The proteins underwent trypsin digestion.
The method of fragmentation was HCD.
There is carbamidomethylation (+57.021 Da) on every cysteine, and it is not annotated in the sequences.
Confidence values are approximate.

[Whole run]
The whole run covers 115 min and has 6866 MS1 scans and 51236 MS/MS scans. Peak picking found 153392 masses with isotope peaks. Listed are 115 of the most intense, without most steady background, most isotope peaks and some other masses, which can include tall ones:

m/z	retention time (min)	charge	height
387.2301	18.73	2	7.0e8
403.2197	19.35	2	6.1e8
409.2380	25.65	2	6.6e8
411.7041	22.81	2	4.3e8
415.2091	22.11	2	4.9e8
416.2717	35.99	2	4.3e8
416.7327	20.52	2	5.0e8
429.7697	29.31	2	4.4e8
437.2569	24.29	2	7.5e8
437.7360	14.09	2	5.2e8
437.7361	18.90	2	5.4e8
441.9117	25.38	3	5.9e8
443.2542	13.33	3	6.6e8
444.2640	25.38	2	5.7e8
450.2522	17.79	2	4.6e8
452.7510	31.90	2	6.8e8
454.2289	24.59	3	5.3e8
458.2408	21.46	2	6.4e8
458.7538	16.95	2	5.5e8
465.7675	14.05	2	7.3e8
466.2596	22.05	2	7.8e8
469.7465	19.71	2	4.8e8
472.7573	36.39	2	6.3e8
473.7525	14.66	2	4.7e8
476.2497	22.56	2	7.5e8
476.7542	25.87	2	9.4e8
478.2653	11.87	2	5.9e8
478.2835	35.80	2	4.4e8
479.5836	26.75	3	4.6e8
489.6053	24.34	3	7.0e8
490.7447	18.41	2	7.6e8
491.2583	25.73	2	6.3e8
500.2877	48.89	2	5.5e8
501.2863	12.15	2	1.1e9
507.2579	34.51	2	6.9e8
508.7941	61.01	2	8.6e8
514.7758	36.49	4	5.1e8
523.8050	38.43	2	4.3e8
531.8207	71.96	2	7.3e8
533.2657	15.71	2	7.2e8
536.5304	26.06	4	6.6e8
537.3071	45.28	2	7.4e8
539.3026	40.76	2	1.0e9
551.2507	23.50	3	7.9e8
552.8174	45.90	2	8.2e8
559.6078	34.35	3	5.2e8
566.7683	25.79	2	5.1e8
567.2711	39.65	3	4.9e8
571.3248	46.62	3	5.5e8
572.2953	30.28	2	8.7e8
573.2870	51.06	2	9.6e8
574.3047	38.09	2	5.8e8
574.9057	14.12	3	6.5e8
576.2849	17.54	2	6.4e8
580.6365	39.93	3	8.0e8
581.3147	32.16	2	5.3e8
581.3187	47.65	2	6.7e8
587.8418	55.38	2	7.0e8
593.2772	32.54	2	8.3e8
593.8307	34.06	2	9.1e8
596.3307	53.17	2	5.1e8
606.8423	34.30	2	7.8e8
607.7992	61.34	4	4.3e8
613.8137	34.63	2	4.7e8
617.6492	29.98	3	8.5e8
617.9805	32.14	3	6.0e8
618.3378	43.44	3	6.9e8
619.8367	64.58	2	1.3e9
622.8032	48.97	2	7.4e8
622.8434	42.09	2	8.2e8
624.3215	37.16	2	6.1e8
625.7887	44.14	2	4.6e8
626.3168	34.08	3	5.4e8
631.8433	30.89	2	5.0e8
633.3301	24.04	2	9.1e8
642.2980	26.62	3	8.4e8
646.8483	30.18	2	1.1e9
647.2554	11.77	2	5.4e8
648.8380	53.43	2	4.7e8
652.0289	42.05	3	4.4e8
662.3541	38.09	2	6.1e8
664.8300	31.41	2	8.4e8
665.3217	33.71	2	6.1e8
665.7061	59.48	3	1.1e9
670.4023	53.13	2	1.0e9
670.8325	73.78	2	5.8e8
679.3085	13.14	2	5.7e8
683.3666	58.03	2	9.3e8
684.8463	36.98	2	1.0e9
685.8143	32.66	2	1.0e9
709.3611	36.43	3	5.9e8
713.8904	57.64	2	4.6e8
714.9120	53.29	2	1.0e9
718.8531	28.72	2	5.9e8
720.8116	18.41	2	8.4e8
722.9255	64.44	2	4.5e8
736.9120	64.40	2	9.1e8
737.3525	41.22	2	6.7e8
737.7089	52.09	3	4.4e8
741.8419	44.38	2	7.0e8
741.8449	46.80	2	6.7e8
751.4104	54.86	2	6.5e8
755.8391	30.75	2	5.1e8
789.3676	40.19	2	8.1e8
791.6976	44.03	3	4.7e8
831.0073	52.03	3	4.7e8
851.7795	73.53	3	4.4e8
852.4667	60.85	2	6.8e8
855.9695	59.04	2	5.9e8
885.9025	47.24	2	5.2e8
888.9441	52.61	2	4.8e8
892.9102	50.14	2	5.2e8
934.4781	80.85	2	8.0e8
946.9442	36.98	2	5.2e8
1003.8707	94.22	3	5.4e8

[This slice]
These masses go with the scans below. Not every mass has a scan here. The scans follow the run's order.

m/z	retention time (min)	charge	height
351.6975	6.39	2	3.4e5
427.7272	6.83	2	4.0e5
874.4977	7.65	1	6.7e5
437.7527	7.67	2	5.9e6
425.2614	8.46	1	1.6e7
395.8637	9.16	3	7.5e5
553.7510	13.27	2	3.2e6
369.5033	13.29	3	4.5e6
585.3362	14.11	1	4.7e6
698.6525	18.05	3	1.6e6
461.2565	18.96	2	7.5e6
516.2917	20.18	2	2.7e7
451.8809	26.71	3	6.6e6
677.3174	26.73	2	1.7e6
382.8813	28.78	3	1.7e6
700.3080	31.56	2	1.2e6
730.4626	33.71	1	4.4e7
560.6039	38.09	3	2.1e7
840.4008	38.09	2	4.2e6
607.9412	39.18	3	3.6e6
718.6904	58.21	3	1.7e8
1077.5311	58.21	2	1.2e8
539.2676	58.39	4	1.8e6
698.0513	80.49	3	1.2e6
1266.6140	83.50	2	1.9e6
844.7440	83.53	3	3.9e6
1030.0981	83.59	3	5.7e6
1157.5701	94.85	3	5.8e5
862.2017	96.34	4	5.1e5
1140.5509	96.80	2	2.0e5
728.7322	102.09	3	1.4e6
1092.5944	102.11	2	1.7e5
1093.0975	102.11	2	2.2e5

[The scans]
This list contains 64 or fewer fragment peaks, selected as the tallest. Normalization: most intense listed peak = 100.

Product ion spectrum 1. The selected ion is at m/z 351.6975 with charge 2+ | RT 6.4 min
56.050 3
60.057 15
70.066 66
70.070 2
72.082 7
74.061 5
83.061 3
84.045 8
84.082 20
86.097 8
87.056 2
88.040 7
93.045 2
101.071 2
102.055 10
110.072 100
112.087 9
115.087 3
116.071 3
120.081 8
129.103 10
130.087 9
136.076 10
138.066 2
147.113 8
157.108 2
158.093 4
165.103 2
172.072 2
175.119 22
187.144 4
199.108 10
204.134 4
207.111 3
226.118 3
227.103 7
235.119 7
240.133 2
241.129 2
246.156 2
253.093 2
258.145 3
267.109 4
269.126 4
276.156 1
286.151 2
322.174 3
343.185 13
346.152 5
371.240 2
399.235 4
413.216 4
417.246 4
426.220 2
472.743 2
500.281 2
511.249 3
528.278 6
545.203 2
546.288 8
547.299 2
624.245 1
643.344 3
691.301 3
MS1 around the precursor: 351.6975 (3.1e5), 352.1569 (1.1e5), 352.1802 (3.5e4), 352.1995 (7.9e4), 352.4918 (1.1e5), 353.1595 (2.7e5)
Proposed peptide: no reliable match

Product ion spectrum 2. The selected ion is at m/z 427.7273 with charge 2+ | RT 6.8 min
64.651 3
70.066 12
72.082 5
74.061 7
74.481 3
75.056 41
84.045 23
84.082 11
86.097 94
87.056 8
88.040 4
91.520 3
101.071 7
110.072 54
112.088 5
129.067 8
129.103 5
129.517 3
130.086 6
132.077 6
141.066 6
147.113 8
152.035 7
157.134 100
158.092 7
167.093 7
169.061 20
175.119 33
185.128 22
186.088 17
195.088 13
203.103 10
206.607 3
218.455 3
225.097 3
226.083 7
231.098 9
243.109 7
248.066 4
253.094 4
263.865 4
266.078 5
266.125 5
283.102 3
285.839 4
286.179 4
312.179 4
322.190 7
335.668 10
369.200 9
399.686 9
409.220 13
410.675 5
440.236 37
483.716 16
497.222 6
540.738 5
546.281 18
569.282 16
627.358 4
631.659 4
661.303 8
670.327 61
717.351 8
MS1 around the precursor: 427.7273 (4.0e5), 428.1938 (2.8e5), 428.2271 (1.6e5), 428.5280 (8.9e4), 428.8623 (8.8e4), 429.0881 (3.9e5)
Proposed peptide: AITEAGHR (prob. 99%)
Ion assignments:
175.119 y1+
312.179 y2+
369.200 y3+
440.236 y4+
569.282 y5+
670.327 y6+
335.668 y6++
185.128 b2+
286.179 b3+
158.092 y1-NH3+
157.134 a2+
101.071 internal AG-CO
129.067 internal AG
167.093 internal GH-CO
195.088 internal GH
203.103 internal TE-CO
231.098 internal TE
266.125 internal AGH
74.061 T immonium
84.045 E-H2O immonium
86.097 L/I immonium
110.072 H immonium
112.088 R-NH3 immonium

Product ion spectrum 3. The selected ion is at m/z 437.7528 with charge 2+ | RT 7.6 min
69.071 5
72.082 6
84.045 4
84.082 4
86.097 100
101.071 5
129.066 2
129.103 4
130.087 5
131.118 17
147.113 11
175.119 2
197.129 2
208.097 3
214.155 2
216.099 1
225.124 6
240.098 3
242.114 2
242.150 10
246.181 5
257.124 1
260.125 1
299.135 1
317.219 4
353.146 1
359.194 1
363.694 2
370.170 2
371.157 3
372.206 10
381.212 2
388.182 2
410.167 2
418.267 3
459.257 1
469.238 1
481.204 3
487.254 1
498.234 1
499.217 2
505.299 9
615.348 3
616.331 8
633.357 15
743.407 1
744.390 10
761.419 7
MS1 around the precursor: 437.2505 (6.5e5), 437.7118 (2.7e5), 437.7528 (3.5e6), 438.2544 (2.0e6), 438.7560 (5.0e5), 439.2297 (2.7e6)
Proposed peptide: IQQSTAVK (prob. 99%)
Ion assignments:
147.113 y1+
246.181 y2+
317.219 y3+
418.267 y4+
505.299 y5+
633.357 y6+
761.419 y7+
381.212 y7++
242.150 b2+
129.103 y1-H2O+
130.087 y1-NH3+
615.348 y6-H2O+
616.331 y6-NH3+
743.407 y7-H2O+
744.390 y7-NH3+
372.206 y7-H2O++
225.124 b2-NH3+
214.155 a2+
216.099 internal QS
242.114 internal STA-H2O
257.124 internal QQ
260.125 internal STA
359.194 internal STAV
388.182 internal QSTA
72.082 V immonium
84.045 Q-NH3 immonium
84.082 K-NH3 immonium
86.097 L/I immonium
101.071 Q immonium

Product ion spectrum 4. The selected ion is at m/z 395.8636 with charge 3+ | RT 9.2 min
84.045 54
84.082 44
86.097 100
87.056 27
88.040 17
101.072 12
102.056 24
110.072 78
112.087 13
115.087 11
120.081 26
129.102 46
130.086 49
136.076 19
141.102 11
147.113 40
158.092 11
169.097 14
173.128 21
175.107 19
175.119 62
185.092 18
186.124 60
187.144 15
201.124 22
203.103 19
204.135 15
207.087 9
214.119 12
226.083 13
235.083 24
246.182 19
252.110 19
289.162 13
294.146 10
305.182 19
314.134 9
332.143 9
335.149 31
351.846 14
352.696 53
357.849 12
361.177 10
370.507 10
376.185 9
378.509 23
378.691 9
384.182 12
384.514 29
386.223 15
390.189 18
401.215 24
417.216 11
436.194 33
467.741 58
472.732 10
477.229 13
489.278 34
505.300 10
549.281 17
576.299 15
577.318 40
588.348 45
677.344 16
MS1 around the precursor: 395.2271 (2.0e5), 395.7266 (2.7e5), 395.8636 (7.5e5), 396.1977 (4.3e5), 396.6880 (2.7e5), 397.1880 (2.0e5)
Proposed peptide: NHTEFRPER (prob. 99%)
Ion assignments:
175.119 y1+
401.215 y3+
352.696 y5++
417.216 y6++
467.741 y7++
357.849 y8+++
252.110 b2+
158.092 y1-NH3+
235.083 b2-NH3+
335.149 b3-H2O+
87.056 a1+
390.189 precursor-NH3+++
84.045 E-H2O immonium
102.056 E immonium
110.072 H immonium
112.087 R-NH3 immonium
120.081 F immonium

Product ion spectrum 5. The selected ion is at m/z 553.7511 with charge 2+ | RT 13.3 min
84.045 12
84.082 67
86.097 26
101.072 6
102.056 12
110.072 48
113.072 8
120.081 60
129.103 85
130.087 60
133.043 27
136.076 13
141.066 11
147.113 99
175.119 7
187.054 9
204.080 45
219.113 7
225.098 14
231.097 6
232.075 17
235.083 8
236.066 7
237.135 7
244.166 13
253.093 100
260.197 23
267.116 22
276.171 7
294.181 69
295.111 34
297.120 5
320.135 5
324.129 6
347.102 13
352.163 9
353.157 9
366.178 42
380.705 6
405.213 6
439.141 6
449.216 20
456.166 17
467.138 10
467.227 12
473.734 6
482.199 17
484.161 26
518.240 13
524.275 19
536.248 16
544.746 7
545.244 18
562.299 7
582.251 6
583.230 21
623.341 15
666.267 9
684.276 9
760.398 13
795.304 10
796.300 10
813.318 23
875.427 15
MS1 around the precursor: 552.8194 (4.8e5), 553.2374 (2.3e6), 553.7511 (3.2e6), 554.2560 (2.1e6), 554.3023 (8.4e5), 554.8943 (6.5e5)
Proposed peptide: CADHVTEFK (prob. 99%)
Ion assignments:
147.113 y1+
294.181 y2+
524.275 y4+
623.341 y5+
760.398 y6+
380.705 y6++
875.427 y7+
473.734 y8++
232.075 b2+
347.102 b3+
484.161 b4+
583.230 b5+
684.276 b6+
813.318 b7+
129.103 y1-H2O+
130.087 y1-NH3+
276.171 y2-H2O+
405.213 y3-H2O+
666.267 b6-H2O+
795.304 b7-H2O+
133.043 a1+
204.080 a2+
456.166 a4+
544.746 precursor-H2O++
225.098 internal DH-CO
231.097 internal TE
237.135 internal HV
253.093 internal DH
324.129 internal ADH
352.163 internal DHV
467.227 internal HVTE
84.045 E-H2O immonium
84.082 K-NH3 immonium
102.056 E immonium
110.072 H immonium
120.081 F immonium

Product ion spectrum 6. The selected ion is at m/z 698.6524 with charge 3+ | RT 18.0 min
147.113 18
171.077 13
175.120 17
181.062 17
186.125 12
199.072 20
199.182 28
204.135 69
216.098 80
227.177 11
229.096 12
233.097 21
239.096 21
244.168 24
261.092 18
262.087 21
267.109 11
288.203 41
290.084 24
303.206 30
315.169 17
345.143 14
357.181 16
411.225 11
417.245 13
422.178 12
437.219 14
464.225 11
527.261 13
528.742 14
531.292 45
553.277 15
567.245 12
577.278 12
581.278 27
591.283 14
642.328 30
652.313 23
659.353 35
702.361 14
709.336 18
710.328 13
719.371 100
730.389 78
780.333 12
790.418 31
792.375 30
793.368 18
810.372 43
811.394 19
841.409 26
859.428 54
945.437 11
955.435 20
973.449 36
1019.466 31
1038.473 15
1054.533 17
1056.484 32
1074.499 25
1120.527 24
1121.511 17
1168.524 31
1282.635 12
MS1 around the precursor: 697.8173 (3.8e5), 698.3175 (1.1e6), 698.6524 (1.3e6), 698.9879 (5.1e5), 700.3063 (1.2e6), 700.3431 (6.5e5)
Proposed peptide: SQVEHAGTYTCEAQNNVGK as its M+1 isotope (prob. 99%)
Ion assignments:
147.113 y1+
204.135 y2+
303.206 y3+
417.245 y4+
531.292 y5+
659.353 y6+
730.389 y7+
859.428 y8+
1019.466 y9+
1120.527 y10+
216.098 b2+
315.169 b3+
581.278 b5+
652.313 b6+
709.336 b7+
810.372 b8+
973.449 b9+
1074.499 b10+
186.125 y2-H2O+
642.328 y6-NH3+
357.181 y7-NH3++
841.409 y8-H2O+
199.072 b2-NH3+
792.375 b8-H2O+
793.368 b8-NH3+
955.435 b9-H2O+
1056.484 b10-H2O+
528.742 b10-H2O++
553.277 a5+
229.096 internal NN
262.087 internal TC
267.109 internal EH
290.084 internal CE
437.219 internal VEHA

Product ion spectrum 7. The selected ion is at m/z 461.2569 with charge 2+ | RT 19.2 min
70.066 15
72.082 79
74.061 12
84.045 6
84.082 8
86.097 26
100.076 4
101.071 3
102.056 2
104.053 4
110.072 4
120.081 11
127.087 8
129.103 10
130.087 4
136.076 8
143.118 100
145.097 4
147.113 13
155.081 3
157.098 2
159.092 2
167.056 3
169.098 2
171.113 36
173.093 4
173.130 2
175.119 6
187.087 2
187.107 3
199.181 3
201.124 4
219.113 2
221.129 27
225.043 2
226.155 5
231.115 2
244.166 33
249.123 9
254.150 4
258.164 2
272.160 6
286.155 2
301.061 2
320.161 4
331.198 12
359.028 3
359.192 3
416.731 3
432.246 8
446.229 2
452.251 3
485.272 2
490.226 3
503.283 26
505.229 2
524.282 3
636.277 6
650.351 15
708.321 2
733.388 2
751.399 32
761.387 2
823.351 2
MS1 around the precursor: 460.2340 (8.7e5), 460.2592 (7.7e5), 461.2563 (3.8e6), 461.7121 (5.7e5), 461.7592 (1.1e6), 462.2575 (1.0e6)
Proposed peptide: AVTFATSPK (prob. 99%)
Ion assignments:
147.113 y1+
244.166 y2+
331.198 y3+
432.246 y4+
503.283 y5+
650.351 y6+
751.399 y7+
171.113 b2+
272.160 b3+
129.103 y1-H2O+
130.087 y1-NH3+
226.155 y2-H2O+
485.272 y5-H2O+
733.388 y7-H2O+
416.731 y8-H2O++
254.150 b3-H2O+
143.118 a2+
452.251 precursor-H2O++
145.097 internal AT-CO
155.081 internal AT-H2O
173.093 internal AT
173.130 internal VT-CO
201.124 internal VT
219.113 internal FA
221.129 internal TF-CO
231.115 internal TF-H2O
249.123 internal TF
320.161 internal TFA
70.066 P immonium
72.082 V immonium
74.061 T immonium
84.082 K-NH3 immonium
120.081 F immonium

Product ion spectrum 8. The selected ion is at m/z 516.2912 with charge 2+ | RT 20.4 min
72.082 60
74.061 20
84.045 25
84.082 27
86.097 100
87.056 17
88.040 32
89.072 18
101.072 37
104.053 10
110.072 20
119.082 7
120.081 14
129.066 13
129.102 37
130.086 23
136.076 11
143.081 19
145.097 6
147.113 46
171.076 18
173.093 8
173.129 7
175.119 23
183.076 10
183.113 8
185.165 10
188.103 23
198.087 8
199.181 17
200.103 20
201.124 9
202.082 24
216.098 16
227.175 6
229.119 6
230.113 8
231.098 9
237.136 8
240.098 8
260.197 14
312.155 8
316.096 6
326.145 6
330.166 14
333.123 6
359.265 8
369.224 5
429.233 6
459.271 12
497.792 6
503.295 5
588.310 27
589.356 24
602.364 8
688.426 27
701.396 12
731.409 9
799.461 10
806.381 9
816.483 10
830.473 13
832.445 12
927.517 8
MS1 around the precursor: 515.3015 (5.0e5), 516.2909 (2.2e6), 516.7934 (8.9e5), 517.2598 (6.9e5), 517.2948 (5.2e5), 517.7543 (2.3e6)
Proposed peptide: NTQVTEVIK (prob. 99%)
Ion assignments:
147.113 y1+
260.197 y2+
359.265 y3+
589.356 y5+
688.426 y6+
816.483 y7+
459.271 y8++
216.098 b2+
129.102 y1-H2O+
130.086 y1-NH3+
799.461 y7-NH3+
198.087 b2-H2O+
326.145 b3-H2O+
87.056 a1+
188.103 a2+
312.155 internal VTE-H2O
330.166 internal VTE
429.233 internal VTEV
72.082 V immonium
74.061 T immonium
84.045 E-H2O immonium
84.082 K-NH3 immonium
86.097 L/I immonium
101.072 Q immonium
Another precursor seems to contribute: AQVEVSQIR, charge 2, m/z 515.29; its peaks: y1+ 175.119, b2+ 200.103, y4+ 503.295, y5+ 602.364, y6+ 731.409, y7+ 830.473

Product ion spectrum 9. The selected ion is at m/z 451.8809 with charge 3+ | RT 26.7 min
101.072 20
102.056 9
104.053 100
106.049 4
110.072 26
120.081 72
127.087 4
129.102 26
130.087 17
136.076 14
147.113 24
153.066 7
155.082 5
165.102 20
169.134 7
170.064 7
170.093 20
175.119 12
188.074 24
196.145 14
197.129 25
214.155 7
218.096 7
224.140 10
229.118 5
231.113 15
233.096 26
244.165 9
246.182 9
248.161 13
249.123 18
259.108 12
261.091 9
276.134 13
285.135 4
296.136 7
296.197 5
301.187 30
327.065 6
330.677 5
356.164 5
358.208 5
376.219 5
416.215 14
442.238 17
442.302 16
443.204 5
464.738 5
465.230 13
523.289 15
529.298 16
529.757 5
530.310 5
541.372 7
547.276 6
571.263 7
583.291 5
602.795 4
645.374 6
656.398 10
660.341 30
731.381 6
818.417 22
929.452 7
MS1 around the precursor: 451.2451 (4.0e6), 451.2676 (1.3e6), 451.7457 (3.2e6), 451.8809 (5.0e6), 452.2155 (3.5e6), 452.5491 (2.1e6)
Proposed peptide: MEFQSAHFQTK (prob. 99%)
Ion assignments:
147.113 y1+
248.161 y2+
376.219 y3+
523.289 y4+
660.341 y5+
330.677 y5++
731.381 y6+
818.417 y7+
547.276 y9++
261.091 b2+
129.102 y1-H2O+
130.087 y1-NH3+
358.208 y3-H2O+
929.452 y8-NH3+
464.738 y8-H2O++
465.230 y8-NH3++
602.795 y10-H2O++
233.096 a2+
276.134 internal FQ
285.135 internal HF
296.136 internal SAH
443.204 internal SAHF
101.072 Q immonium
102.056 E immonium
104.053 M immonium
110.072 H immonium
120.081 F immonium

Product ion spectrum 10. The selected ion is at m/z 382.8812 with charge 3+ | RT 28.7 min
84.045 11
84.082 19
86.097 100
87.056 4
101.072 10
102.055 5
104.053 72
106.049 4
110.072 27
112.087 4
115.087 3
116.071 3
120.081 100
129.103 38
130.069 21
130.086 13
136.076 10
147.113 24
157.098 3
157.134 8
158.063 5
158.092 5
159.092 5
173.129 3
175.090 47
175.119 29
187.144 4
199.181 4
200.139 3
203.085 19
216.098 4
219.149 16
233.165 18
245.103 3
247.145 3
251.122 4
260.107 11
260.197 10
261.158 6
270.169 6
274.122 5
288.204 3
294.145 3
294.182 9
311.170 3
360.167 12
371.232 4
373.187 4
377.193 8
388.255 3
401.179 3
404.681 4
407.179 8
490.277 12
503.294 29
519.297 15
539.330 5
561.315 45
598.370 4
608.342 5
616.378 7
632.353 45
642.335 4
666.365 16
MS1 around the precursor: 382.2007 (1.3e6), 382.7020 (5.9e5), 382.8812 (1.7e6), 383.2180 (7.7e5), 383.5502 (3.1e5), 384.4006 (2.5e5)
Proposed peptide: unidentified

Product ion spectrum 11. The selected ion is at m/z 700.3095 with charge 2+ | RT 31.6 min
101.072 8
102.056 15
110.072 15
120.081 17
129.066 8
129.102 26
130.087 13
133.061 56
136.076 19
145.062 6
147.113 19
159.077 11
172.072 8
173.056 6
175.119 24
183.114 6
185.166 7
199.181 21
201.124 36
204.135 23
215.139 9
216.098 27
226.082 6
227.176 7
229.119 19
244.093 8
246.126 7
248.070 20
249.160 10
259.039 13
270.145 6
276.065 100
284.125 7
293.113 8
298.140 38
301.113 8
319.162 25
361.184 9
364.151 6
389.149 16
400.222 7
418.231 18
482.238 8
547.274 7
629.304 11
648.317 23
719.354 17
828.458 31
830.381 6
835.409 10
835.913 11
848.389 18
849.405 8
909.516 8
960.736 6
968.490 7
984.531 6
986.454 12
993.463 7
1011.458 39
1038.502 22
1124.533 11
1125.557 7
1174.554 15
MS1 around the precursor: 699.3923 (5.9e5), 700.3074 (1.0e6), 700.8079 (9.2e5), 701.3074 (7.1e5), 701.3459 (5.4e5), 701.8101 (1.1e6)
Proposed peptide: DCIYEATEVDGK (prob. 99%)
Ion assignments:
147.113 y1+
204.135 y2+
319.162 y3+
418.231 y4+
547.274 y5+
648.317 y6+
719.354 y7+
848.389 y8+
1011.458 y9+
1124.533 y10+
276.065 b2+
389.149 b3+
129.102 y1-H2O+
130.087 y1-NH3+
400.222 y4-H2O+
830.381 y8-H2O+
993.463 y9-H2O+
248.070 a2+
364.151 internal YEA
102.056 E immonium
136.076 Y immonium

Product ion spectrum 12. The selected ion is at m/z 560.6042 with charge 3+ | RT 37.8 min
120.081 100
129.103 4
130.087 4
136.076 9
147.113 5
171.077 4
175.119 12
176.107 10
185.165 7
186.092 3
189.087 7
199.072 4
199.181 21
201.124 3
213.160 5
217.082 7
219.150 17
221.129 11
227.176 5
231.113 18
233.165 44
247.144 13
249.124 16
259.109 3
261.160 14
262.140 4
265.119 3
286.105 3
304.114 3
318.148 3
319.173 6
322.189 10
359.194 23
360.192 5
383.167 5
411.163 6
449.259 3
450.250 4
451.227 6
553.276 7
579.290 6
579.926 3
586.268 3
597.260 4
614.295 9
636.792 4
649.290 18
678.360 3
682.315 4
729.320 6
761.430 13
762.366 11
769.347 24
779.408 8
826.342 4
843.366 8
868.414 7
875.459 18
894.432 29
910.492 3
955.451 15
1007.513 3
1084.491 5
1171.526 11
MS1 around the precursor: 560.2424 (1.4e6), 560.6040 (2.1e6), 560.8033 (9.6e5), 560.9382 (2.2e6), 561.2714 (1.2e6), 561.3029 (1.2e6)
Proposed peptide: FLFTSESVSEGHPDK (prob. 99%)
Ion assignments:
147.113 y1+
262.140 y2+
359.194 y3+
553.276 y5+
682.315 y6+
769.347 y7+
868.414 y8+
955.451 y9+
1084.491 y10+
1171.526 y11+
586.268 y11++
636.792 y12++
261.160 b2+
129.103 y1-H2O+
130.087 y1-NH3+
233.165 a2+
171.077 internal TS-H2O
189.087 internal TS
199.072 internal SE-H2O
217.082 internal SE
221.129 internal FT-CO
231.113 internal FT-H2O
249.124 internal FT
286.105 internal SES-H2O
304.114 internal SES
411.163 internal SEGH
120.081 F immonium

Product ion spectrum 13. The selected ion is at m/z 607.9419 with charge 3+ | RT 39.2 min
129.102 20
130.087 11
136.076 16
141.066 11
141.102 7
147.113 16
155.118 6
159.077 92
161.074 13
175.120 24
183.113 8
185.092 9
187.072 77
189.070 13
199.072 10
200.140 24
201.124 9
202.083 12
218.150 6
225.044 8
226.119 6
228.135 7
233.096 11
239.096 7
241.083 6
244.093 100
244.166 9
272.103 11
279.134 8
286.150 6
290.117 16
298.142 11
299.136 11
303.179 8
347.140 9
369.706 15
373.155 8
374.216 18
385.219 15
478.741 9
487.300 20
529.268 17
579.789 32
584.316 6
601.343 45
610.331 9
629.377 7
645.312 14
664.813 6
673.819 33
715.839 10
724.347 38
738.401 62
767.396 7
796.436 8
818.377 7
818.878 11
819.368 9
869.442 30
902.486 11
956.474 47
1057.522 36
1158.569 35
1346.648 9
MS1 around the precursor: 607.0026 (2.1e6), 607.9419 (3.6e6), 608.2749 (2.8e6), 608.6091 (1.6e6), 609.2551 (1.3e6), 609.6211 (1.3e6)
Proposed peptide: DAGMTGMTTSMHNLAQR (prob. 99%)
Ion assignments:
175.120 y1+
303.179 y2+
374.216 y3+
487.300 y4+
601.343 y5+
738.401 y6+
369.706 y6++
869.442 y7+
956.474 y8+
478.741 y8++
1057.522 y9+
529.268 y9++
1158.569 y10+
579.789 y10++
645.312 y11++
1346.648 y12+
673.819 y12++
724.347 y13++
818.377 y15++
187.072 b2+
244.093 b3+
286.150 y2-NH3+
584.316 y5-NH3+
664.813 y12-H2O++
715.839 y13-NH3++
159.077 a2+
161.074 internal GM-CO
189.070 internal GM
200.140 internal NL-CO
228.135 internal NL
233.096 internal MT
290.117 internal GMT
347.140 internal GMTG
818.878 y15++ isotope

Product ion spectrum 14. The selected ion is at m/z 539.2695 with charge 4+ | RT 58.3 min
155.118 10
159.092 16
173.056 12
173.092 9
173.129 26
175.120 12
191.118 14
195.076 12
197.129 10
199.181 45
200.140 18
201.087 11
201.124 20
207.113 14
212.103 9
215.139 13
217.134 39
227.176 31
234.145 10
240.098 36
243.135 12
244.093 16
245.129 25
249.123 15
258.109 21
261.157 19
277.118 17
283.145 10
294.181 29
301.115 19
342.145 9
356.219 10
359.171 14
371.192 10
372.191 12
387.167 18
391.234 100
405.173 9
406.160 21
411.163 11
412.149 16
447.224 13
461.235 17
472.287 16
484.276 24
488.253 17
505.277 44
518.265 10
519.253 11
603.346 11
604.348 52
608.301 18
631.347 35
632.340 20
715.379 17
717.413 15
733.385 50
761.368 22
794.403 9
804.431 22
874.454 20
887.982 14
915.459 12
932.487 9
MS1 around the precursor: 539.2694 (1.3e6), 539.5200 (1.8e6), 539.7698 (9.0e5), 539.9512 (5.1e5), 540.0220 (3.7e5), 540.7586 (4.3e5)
Proposed peptide: LIEQFYQQGDQAEVNPFK (prob. 99%)
Ion assignments:
294.181 y2+
391.234 y3+
505.277 y4+
604.348 y5+
733.385 y6+
804.431 y7+
932.487 y8+
227.176 b2+
356.219 b3+
484.276 b4+
631.347 b5+
794.403 b6+
488.253 y4-NH3+
715.379 y6-H2O+
915.459 y8-NH3+
199.181 a2+
173.056 internal GD
173.092 internal AE-CO
201.087 internal AE
212.103 internal NP
215.139 internal IE-CO
217.134 internal PF-CO
240.098 internal EQ-H2O
243.135 internal IE
244.093 internal DQ
245.129 internal PF
258.109 internal EQ
301.115 internal QGD
359.171 internal NPF
371.192 internal IEQ
518.265 internal IEQF

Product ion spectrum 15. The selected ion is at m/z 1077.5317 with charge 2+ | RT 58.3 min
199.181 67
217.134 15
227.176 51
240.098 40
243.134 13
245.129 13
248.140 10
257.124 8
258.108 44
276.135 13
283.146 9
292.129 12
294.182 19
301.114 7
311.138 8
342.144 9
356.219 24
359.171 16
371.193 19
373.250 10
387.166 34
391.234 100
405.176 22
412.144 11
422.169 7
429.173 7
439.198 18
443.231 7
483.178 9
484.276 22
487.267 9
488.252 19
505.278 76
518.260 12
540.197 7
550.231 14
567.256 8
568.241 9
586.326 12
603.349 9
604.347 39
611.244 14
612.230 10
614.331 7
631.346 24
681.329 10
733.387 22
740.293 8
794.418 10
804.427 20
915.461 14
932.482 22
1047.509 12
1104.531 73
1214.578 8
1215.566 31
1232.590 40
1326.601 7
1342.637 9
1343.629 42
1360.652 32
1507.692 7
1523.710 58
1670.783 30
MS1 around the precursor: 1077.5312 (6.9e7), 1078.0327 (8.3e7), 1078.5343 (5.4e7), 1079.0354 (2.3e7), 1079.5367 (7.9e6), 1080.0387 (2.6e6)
The same neutral mass as scan 14, at another charge and at about the same time. Shared peaks include scan 14's b5+, y2+, y3+, y4+, y5+, y6+, y7+ and y8+.
Proposed peptide: LIEQFYQQGDQAEVNPFK (prob. 99%)
Ion assignments:
294.182 y2+
391.234 y3+
505.278 y4+
604.347 y5+
733.387 y6+
804.427 y7+
932.482 y8+
1047.509 y9+
1104.531 y10+
1232.590 y11+
1360.652 y12+
1523.710 y13+
1670.783 y14+
227.176 b2+
356.219 b3+
484.276 b4+
631.346 b5+
487.267 y4-H2O+
488.252 y4-NH3+
915.461 y8-NH3+
1214.578 y11-H2O+
1215.566 y11-NH3+
1342.637 y12-H2O+
1343.629 y12-NH3+
199.181 a2+
603.349 a5+
217.134 internal PF-CO
240.098 internal EQ-H2O
243.134 internal IE
245.129 internal PF
248.140 internal QF-CO
257.124 internal QQ
258.108 internal EQ
276.135 internal QF
283.146 internal FY-CO
292.129 internal YQ
301.114 internal QGD
311.138 internal FY
359.171 internal NPF
371.193 internal IEQ
387.166 internal EQF-H2O
405.176 internal EQF
429.173 internal QQGD
439.198 internal QFY
518.260 internal IEQF
567.256 internal QFYQ
568.241 internal EQFY

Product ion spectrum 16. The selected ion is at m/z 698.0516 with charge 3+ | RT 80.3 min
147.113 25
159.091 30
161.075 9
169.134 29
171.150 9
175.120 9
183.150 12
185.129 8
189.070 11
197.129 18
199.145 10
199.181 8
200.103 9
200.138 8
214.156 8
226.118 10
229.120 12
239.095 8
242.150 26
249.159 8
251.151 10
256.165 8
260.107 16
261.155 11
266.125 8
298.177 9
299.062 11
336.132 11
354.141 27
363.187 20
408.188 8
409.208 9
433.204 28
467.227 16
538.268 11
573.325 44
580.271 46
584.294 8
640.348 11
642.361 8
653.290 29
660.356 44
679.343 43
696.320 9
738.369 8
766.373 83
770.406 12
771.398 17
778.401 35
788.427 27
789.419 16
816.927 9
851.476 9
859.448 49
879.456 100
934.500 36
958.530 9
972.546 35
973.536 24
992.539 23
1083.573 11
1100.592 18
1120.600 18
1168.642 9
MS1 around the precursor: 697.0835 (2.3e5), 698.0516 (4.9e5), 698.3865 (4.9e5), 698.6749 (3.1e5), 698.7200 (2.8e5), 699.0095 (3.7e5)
Proposed peptide: SEHIADLLIQLAQSPLSEK (prob. 99%)
Ion assignments:
147.113 y1+
363.187 y3+
573.325 y5+
660.356 y6+
859.448 y8+
972.546 y9+
1100.592 y10+
354.141 b3+
467.227 b4+
538.268 b5+
653.290 b6+
766.373 b7+
879.456 b8+
992.539 b9+
1120.600 b10+
770.406 y7-H2O+
771.398 y7-NH3+
1083.573 y10-NH3+
336.132 b3-H2O+
185.129 internal IA
200.103 internal AQ
214.156 internal IQ-CO
229.120 internal DL
242.150 internal IQ
251.151 internal HI
298.177 internal SPL

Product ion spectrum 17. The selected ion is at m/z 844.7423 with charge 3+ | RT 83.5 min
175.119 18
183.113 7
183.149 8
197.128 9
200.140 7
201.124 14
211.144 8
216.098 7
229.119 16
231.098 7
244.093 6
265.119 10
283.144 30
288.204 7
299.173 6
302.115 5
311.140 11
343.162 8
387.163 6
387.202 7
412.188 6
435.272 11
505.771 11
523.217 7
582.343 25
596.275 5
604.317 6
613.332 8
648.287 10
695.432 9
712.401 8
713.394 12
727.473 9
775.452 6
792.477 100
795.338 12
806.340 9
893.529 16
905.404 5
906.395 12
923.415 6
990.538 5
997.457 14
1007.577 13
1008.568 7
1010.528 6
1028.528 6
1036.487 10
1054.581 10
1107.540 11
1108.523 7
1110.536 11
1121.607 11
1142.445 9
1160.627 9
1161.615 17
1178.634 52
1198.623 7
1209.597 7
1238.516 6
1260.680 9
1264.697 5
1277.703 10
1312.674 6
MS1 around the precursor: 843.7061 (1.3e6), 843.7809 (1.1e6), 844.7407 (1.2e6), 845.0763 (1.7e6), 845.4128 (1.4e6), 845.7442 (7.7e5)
Proposed peptide: FYTEEGNWDLVGNNTPIFFIR (prob. 90%)
Ion assignments:
175.119 y1+
288.204 y2+
435.272 y3+
582.343 y4+
695.432 y5+
792.477 y6+
893.529 y7+
1007.577 y8+
1121.607 y9+
1178.634 y10+
1277.703 y11+
311.140 b2+
412.188 b3+
1142.445 b9+
775.452 y6-NH3+
990.538 y8-NH3+
1160.627 y10-H2O+
1161.615 y10-NH3+
1260.680 y11-NH3+
523.217 b4-H2O+
283.144 a2+
183.149 internal PI-CO
201.124 internal DL-CO
211.144 internal PI
216.098 internal NT
229.119 internal DL
231.098 internal TE
265.119 internal YT
302.115 internal WD
387.163 internal GNNT

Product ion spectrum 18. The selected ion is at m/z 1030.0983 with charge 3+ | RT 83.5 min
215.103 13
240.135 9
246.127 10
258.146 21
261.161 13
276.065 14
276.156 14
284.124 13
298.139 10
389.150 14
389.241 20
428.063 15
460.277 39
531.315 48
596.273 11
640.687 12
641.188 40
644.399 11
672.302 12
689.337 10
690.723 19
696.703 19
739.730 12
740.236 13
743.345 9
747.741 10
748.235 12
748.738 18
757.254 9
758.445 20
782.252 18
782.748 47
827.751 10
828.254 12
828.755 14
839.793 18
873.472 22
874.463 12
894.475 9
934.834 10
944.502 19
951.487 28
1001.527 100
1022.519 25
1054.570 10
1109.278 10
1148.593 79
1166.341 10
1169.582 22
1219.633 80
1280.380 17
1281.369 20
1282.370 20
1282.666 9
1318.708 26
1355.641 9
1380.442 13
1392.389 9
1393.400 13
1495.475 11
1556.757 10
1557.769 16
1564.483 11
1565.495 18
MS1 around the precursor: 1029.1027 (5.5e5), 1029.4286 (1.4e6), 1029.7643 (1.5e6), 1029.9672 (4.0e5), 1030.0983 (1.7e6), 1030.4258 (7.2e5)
Proposed peptide: no peptide assigned

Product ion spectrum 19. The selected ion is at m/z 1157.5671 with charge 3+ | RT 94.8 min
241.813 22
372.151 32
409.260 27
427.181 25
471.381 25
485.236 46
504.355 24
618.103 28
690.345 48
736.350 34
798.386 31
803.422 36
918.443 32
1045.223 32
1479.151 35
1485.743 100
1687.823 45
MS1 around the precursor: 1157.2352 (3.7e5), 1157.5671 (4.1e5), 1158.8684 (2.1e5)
Proposed peptide: NQEILAELSNAEQTLQN(+0.98)SPLEDLDISAELDR as its M+1 isotope (prob. 55%); else NQEILAELSN(+0.98)AEQTLQNSPLEDLDISAELDR as its M+1 isotope (prob. 20%); else NQEILAELSNAEQTLQ(+0.98)NSPLEDLDISAELDR as its M+1 isotope (prob. 5%); else NQEILAELSNAEQ(+0.98)TLQNSPLEDLDISAELDR as its M+1 isotope (prob. 5%); else anything else (prob. 15%)
Ion assignments (best match):
690.345 y6+
803.422 y7+
918.443 y8+
1485.743 y13+
1687.823 y15+
372.151 b3+
485.236 b4+
798.386 b7+

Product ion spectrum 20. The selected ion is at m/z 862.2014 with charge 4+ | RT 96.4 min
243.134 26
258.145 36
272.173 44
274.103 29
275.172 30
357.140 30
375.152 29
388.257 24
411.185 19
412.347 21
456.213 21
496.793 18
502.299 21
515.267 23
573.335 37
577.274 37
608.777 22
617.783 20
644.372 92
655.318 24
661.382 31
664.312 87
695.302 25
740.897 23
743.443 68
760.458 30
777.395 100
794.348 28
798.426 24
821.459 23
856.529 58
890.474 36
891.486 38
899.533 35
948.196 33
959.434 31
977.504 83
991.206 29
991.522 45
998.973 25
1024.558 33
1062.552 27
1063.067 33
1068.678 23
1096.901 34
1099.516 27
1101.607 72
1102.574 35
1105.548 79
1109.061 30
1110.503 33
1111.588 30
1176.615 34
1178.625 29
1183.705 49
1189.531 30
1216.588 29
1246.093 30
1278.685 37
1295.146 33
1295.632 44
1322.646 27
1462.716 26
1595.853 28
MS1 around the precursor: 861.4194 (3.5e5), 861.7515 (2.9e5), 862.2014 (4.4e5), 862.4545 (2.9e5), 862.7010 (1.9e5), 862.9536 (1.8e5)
Proposed peptide: SADTVEGIAHELVTAELIDCHDLVIVAANLQK as its M+1 isotope (prob. 99%)
Ion assignments:
275.172 y2+
388.257 y3+
502.299 y4+
573.335 y5+
644.372 y6+
743.443 y7+
856.529 y8+
1068.678 y10+
1183.705 y11+
740.897 y13++
1595.853 y14+
798.426 y14++
1111.588 y20++
891.486 y24+++
991.206 y27+++
274.103 b3+
375.152 b4+
1110.503 b11+
1322.646 b13+
1295.146 b24++
258.145 y2-NH3+
1102.574 y20-H2O++
357.140 b4-H2O+
456.213 b5-H2O+

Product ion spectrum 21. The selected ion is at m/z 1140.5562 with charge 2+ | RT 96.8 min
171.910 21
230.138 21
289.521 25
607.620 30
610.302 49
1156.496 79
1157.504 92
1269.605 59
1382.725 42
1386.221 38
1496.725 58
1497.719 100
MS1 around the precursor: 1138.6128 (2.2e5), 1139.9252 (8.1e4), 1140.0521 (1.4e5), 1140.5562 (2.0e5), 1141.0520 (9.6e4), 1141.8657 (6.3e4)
Proposed peptide: FGGNFFINLLGTWSDNTGYR as its M+1 isotope (prob. 60%); else anything else (prob. 40%)
Ion assignments:
610.302 y5+
1156.496 y10+
1269.605 y11+
1496.725 y13+
1157.504 y10+ isotope
1497.719 y13+ isotope

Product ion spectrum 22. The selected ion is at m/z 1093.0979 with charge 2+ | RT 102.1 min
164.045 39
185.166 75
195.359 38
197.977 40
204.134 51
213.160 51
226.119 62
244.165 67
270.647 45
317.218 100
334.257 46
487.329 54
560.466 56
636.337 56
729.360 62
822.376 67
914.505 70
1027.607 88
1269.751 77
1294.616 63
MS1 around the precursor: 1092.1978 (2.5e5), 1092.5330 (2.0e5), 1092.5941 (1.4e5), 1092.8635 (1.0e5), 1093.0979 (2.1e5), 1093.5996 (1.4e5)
Proposed peptide: VPSPQEFMQLIDAQLAVLGK as its M+1 isotope (prob. 55%); else anything else (prob. 45%)
Ion assignments:
204.134 y2+
317.218 y3+
487.329 y5+
1027.607 y10+

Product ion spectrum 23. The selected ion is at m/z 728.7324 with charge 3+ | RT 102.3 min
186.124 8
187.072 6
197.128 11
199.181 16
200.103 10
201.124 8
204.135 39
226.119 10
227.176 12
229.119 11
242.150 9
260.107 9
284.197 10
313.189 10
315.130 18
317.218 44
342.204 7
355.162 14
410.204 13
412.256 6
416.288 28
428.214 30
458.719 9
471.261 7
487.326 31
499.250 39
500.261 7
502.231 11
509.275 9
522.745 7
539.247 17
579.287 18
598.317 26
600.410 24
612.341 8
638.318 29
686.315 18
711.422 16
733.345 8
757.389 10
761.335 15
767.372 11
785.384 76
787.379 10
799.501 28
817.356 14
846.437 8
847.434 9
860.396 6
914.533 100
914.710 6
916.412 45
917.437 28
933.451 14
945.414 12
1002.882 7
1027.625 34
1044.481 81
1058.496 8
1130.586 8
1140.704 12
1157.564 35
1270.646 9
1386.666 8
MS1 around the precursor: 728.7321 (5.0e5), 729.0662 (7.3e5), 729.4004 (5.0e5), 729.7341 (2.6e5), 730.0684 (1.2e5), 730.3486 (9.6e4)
Proposed peptide: VPSPQEFMQLIDAQLAVLGK (prob. 98%)
Ion assignments:
204.135 y2+
317.218 y3+
416.288 y4+
487.326 y5+
600.410 y6+
799.501 y8+
914.533 y9+
1027.625 y10+
1140.704 y11+
197.128 b2+
509.275 b5+
638.318 b6+
785.384 b7+
916.412 b8+
1044.481 b9+
1157.564 b10+
1270.646 b11+
186.124 y2-H2O+
767.372 b7-H2O+
757.389 a7+
187.072 internal DA
199.181 internal LI-CO
200.103 internal AQ
201.124 internal ID-CO
226.119 internal PQ
227.176 internal LI
229.119 internal ID
242.150 internal QL
260.107 internal MQ
284.197 internal LAV
313.189 internal AQL
315.130 internal DAQ
342.204 internal LID
355.162 internal PQE
410.204 internal PSPQ
412.256 internal QLAV
428.214 internal IDAQ
502.231 internal PQEF
539.247 internal PSPQE
686.315 internal PSPQEF
761.335 internal PQEFMQ

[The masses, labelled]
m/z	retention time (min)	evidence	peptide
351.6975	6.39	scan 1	no label
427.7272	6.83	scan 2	AITEAGHR
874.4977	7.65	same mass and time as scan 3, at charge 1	IQQSTAVK
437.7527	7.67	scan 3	IQQSTAVK
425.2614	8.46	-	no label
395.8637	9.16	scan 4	NHTEFRPER
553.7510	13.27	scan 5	CADHVTEFK
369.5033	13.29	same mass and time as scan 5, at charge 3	CADHVTEFK
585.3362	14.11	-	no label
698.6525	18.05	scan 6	SQVEHAGTYTCEAQNNVGK as its M+1 isotope
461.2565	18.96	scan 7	AVTFATSPK
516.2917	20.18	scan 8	NTQVTEVIK
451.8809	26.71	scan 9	MEFQSAHFQTK
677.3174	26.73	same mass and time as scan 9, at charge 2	MEFQSAHFQTK
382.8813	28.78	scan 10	no label
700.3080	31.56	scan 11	DCIYEATEVDGK
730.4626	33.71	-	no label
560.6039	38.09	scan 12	FLFTSESVSEGHPDK
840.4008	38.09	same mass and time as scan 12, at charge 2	FLFTSESVSEGHPDK
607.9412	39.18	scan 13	DAGMTGMTTSMHNLAQR
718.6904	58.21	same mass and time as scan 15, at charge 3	LIEQFYQQGDQAEVNPFK
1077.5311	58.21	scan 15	LIEQFYQQGDQAEVNPFK
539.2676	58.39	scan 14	LIEQFYQQGDQAEVNPFK
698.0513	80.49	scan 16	SEHIADLLIQLAQSPLSEK
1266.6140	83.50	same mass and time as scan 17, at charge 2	FYTEEGNWDLVGNNTPIFFIR
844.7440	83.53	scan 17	FYTEEGNWDLVGNNTPIFFIR
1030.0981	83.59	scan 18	no label
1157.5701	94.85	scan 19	NQEILAELSNAEQTLQN(+0.98)SPLEDLDISAELDR as its M+1 isotope (uncertain)
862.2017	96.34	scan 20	SADTVEGIAHELVTAELIDCHDLVIVAANLQK as its M+1 isotope
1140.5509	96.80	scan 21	FGGNFFINLLGTWSDNTGYR as its M+1 isotope (uncertain)
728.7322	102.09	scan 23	VPSPQEFMQLIDAQLAVLGK
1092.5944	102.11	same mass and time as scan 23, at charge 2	VPSPQEFMQLIDAQLAVLGK
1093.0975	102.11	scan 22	VPSPQEFMQLIDAQLAVLGK as its M+1 isotope (uncertain)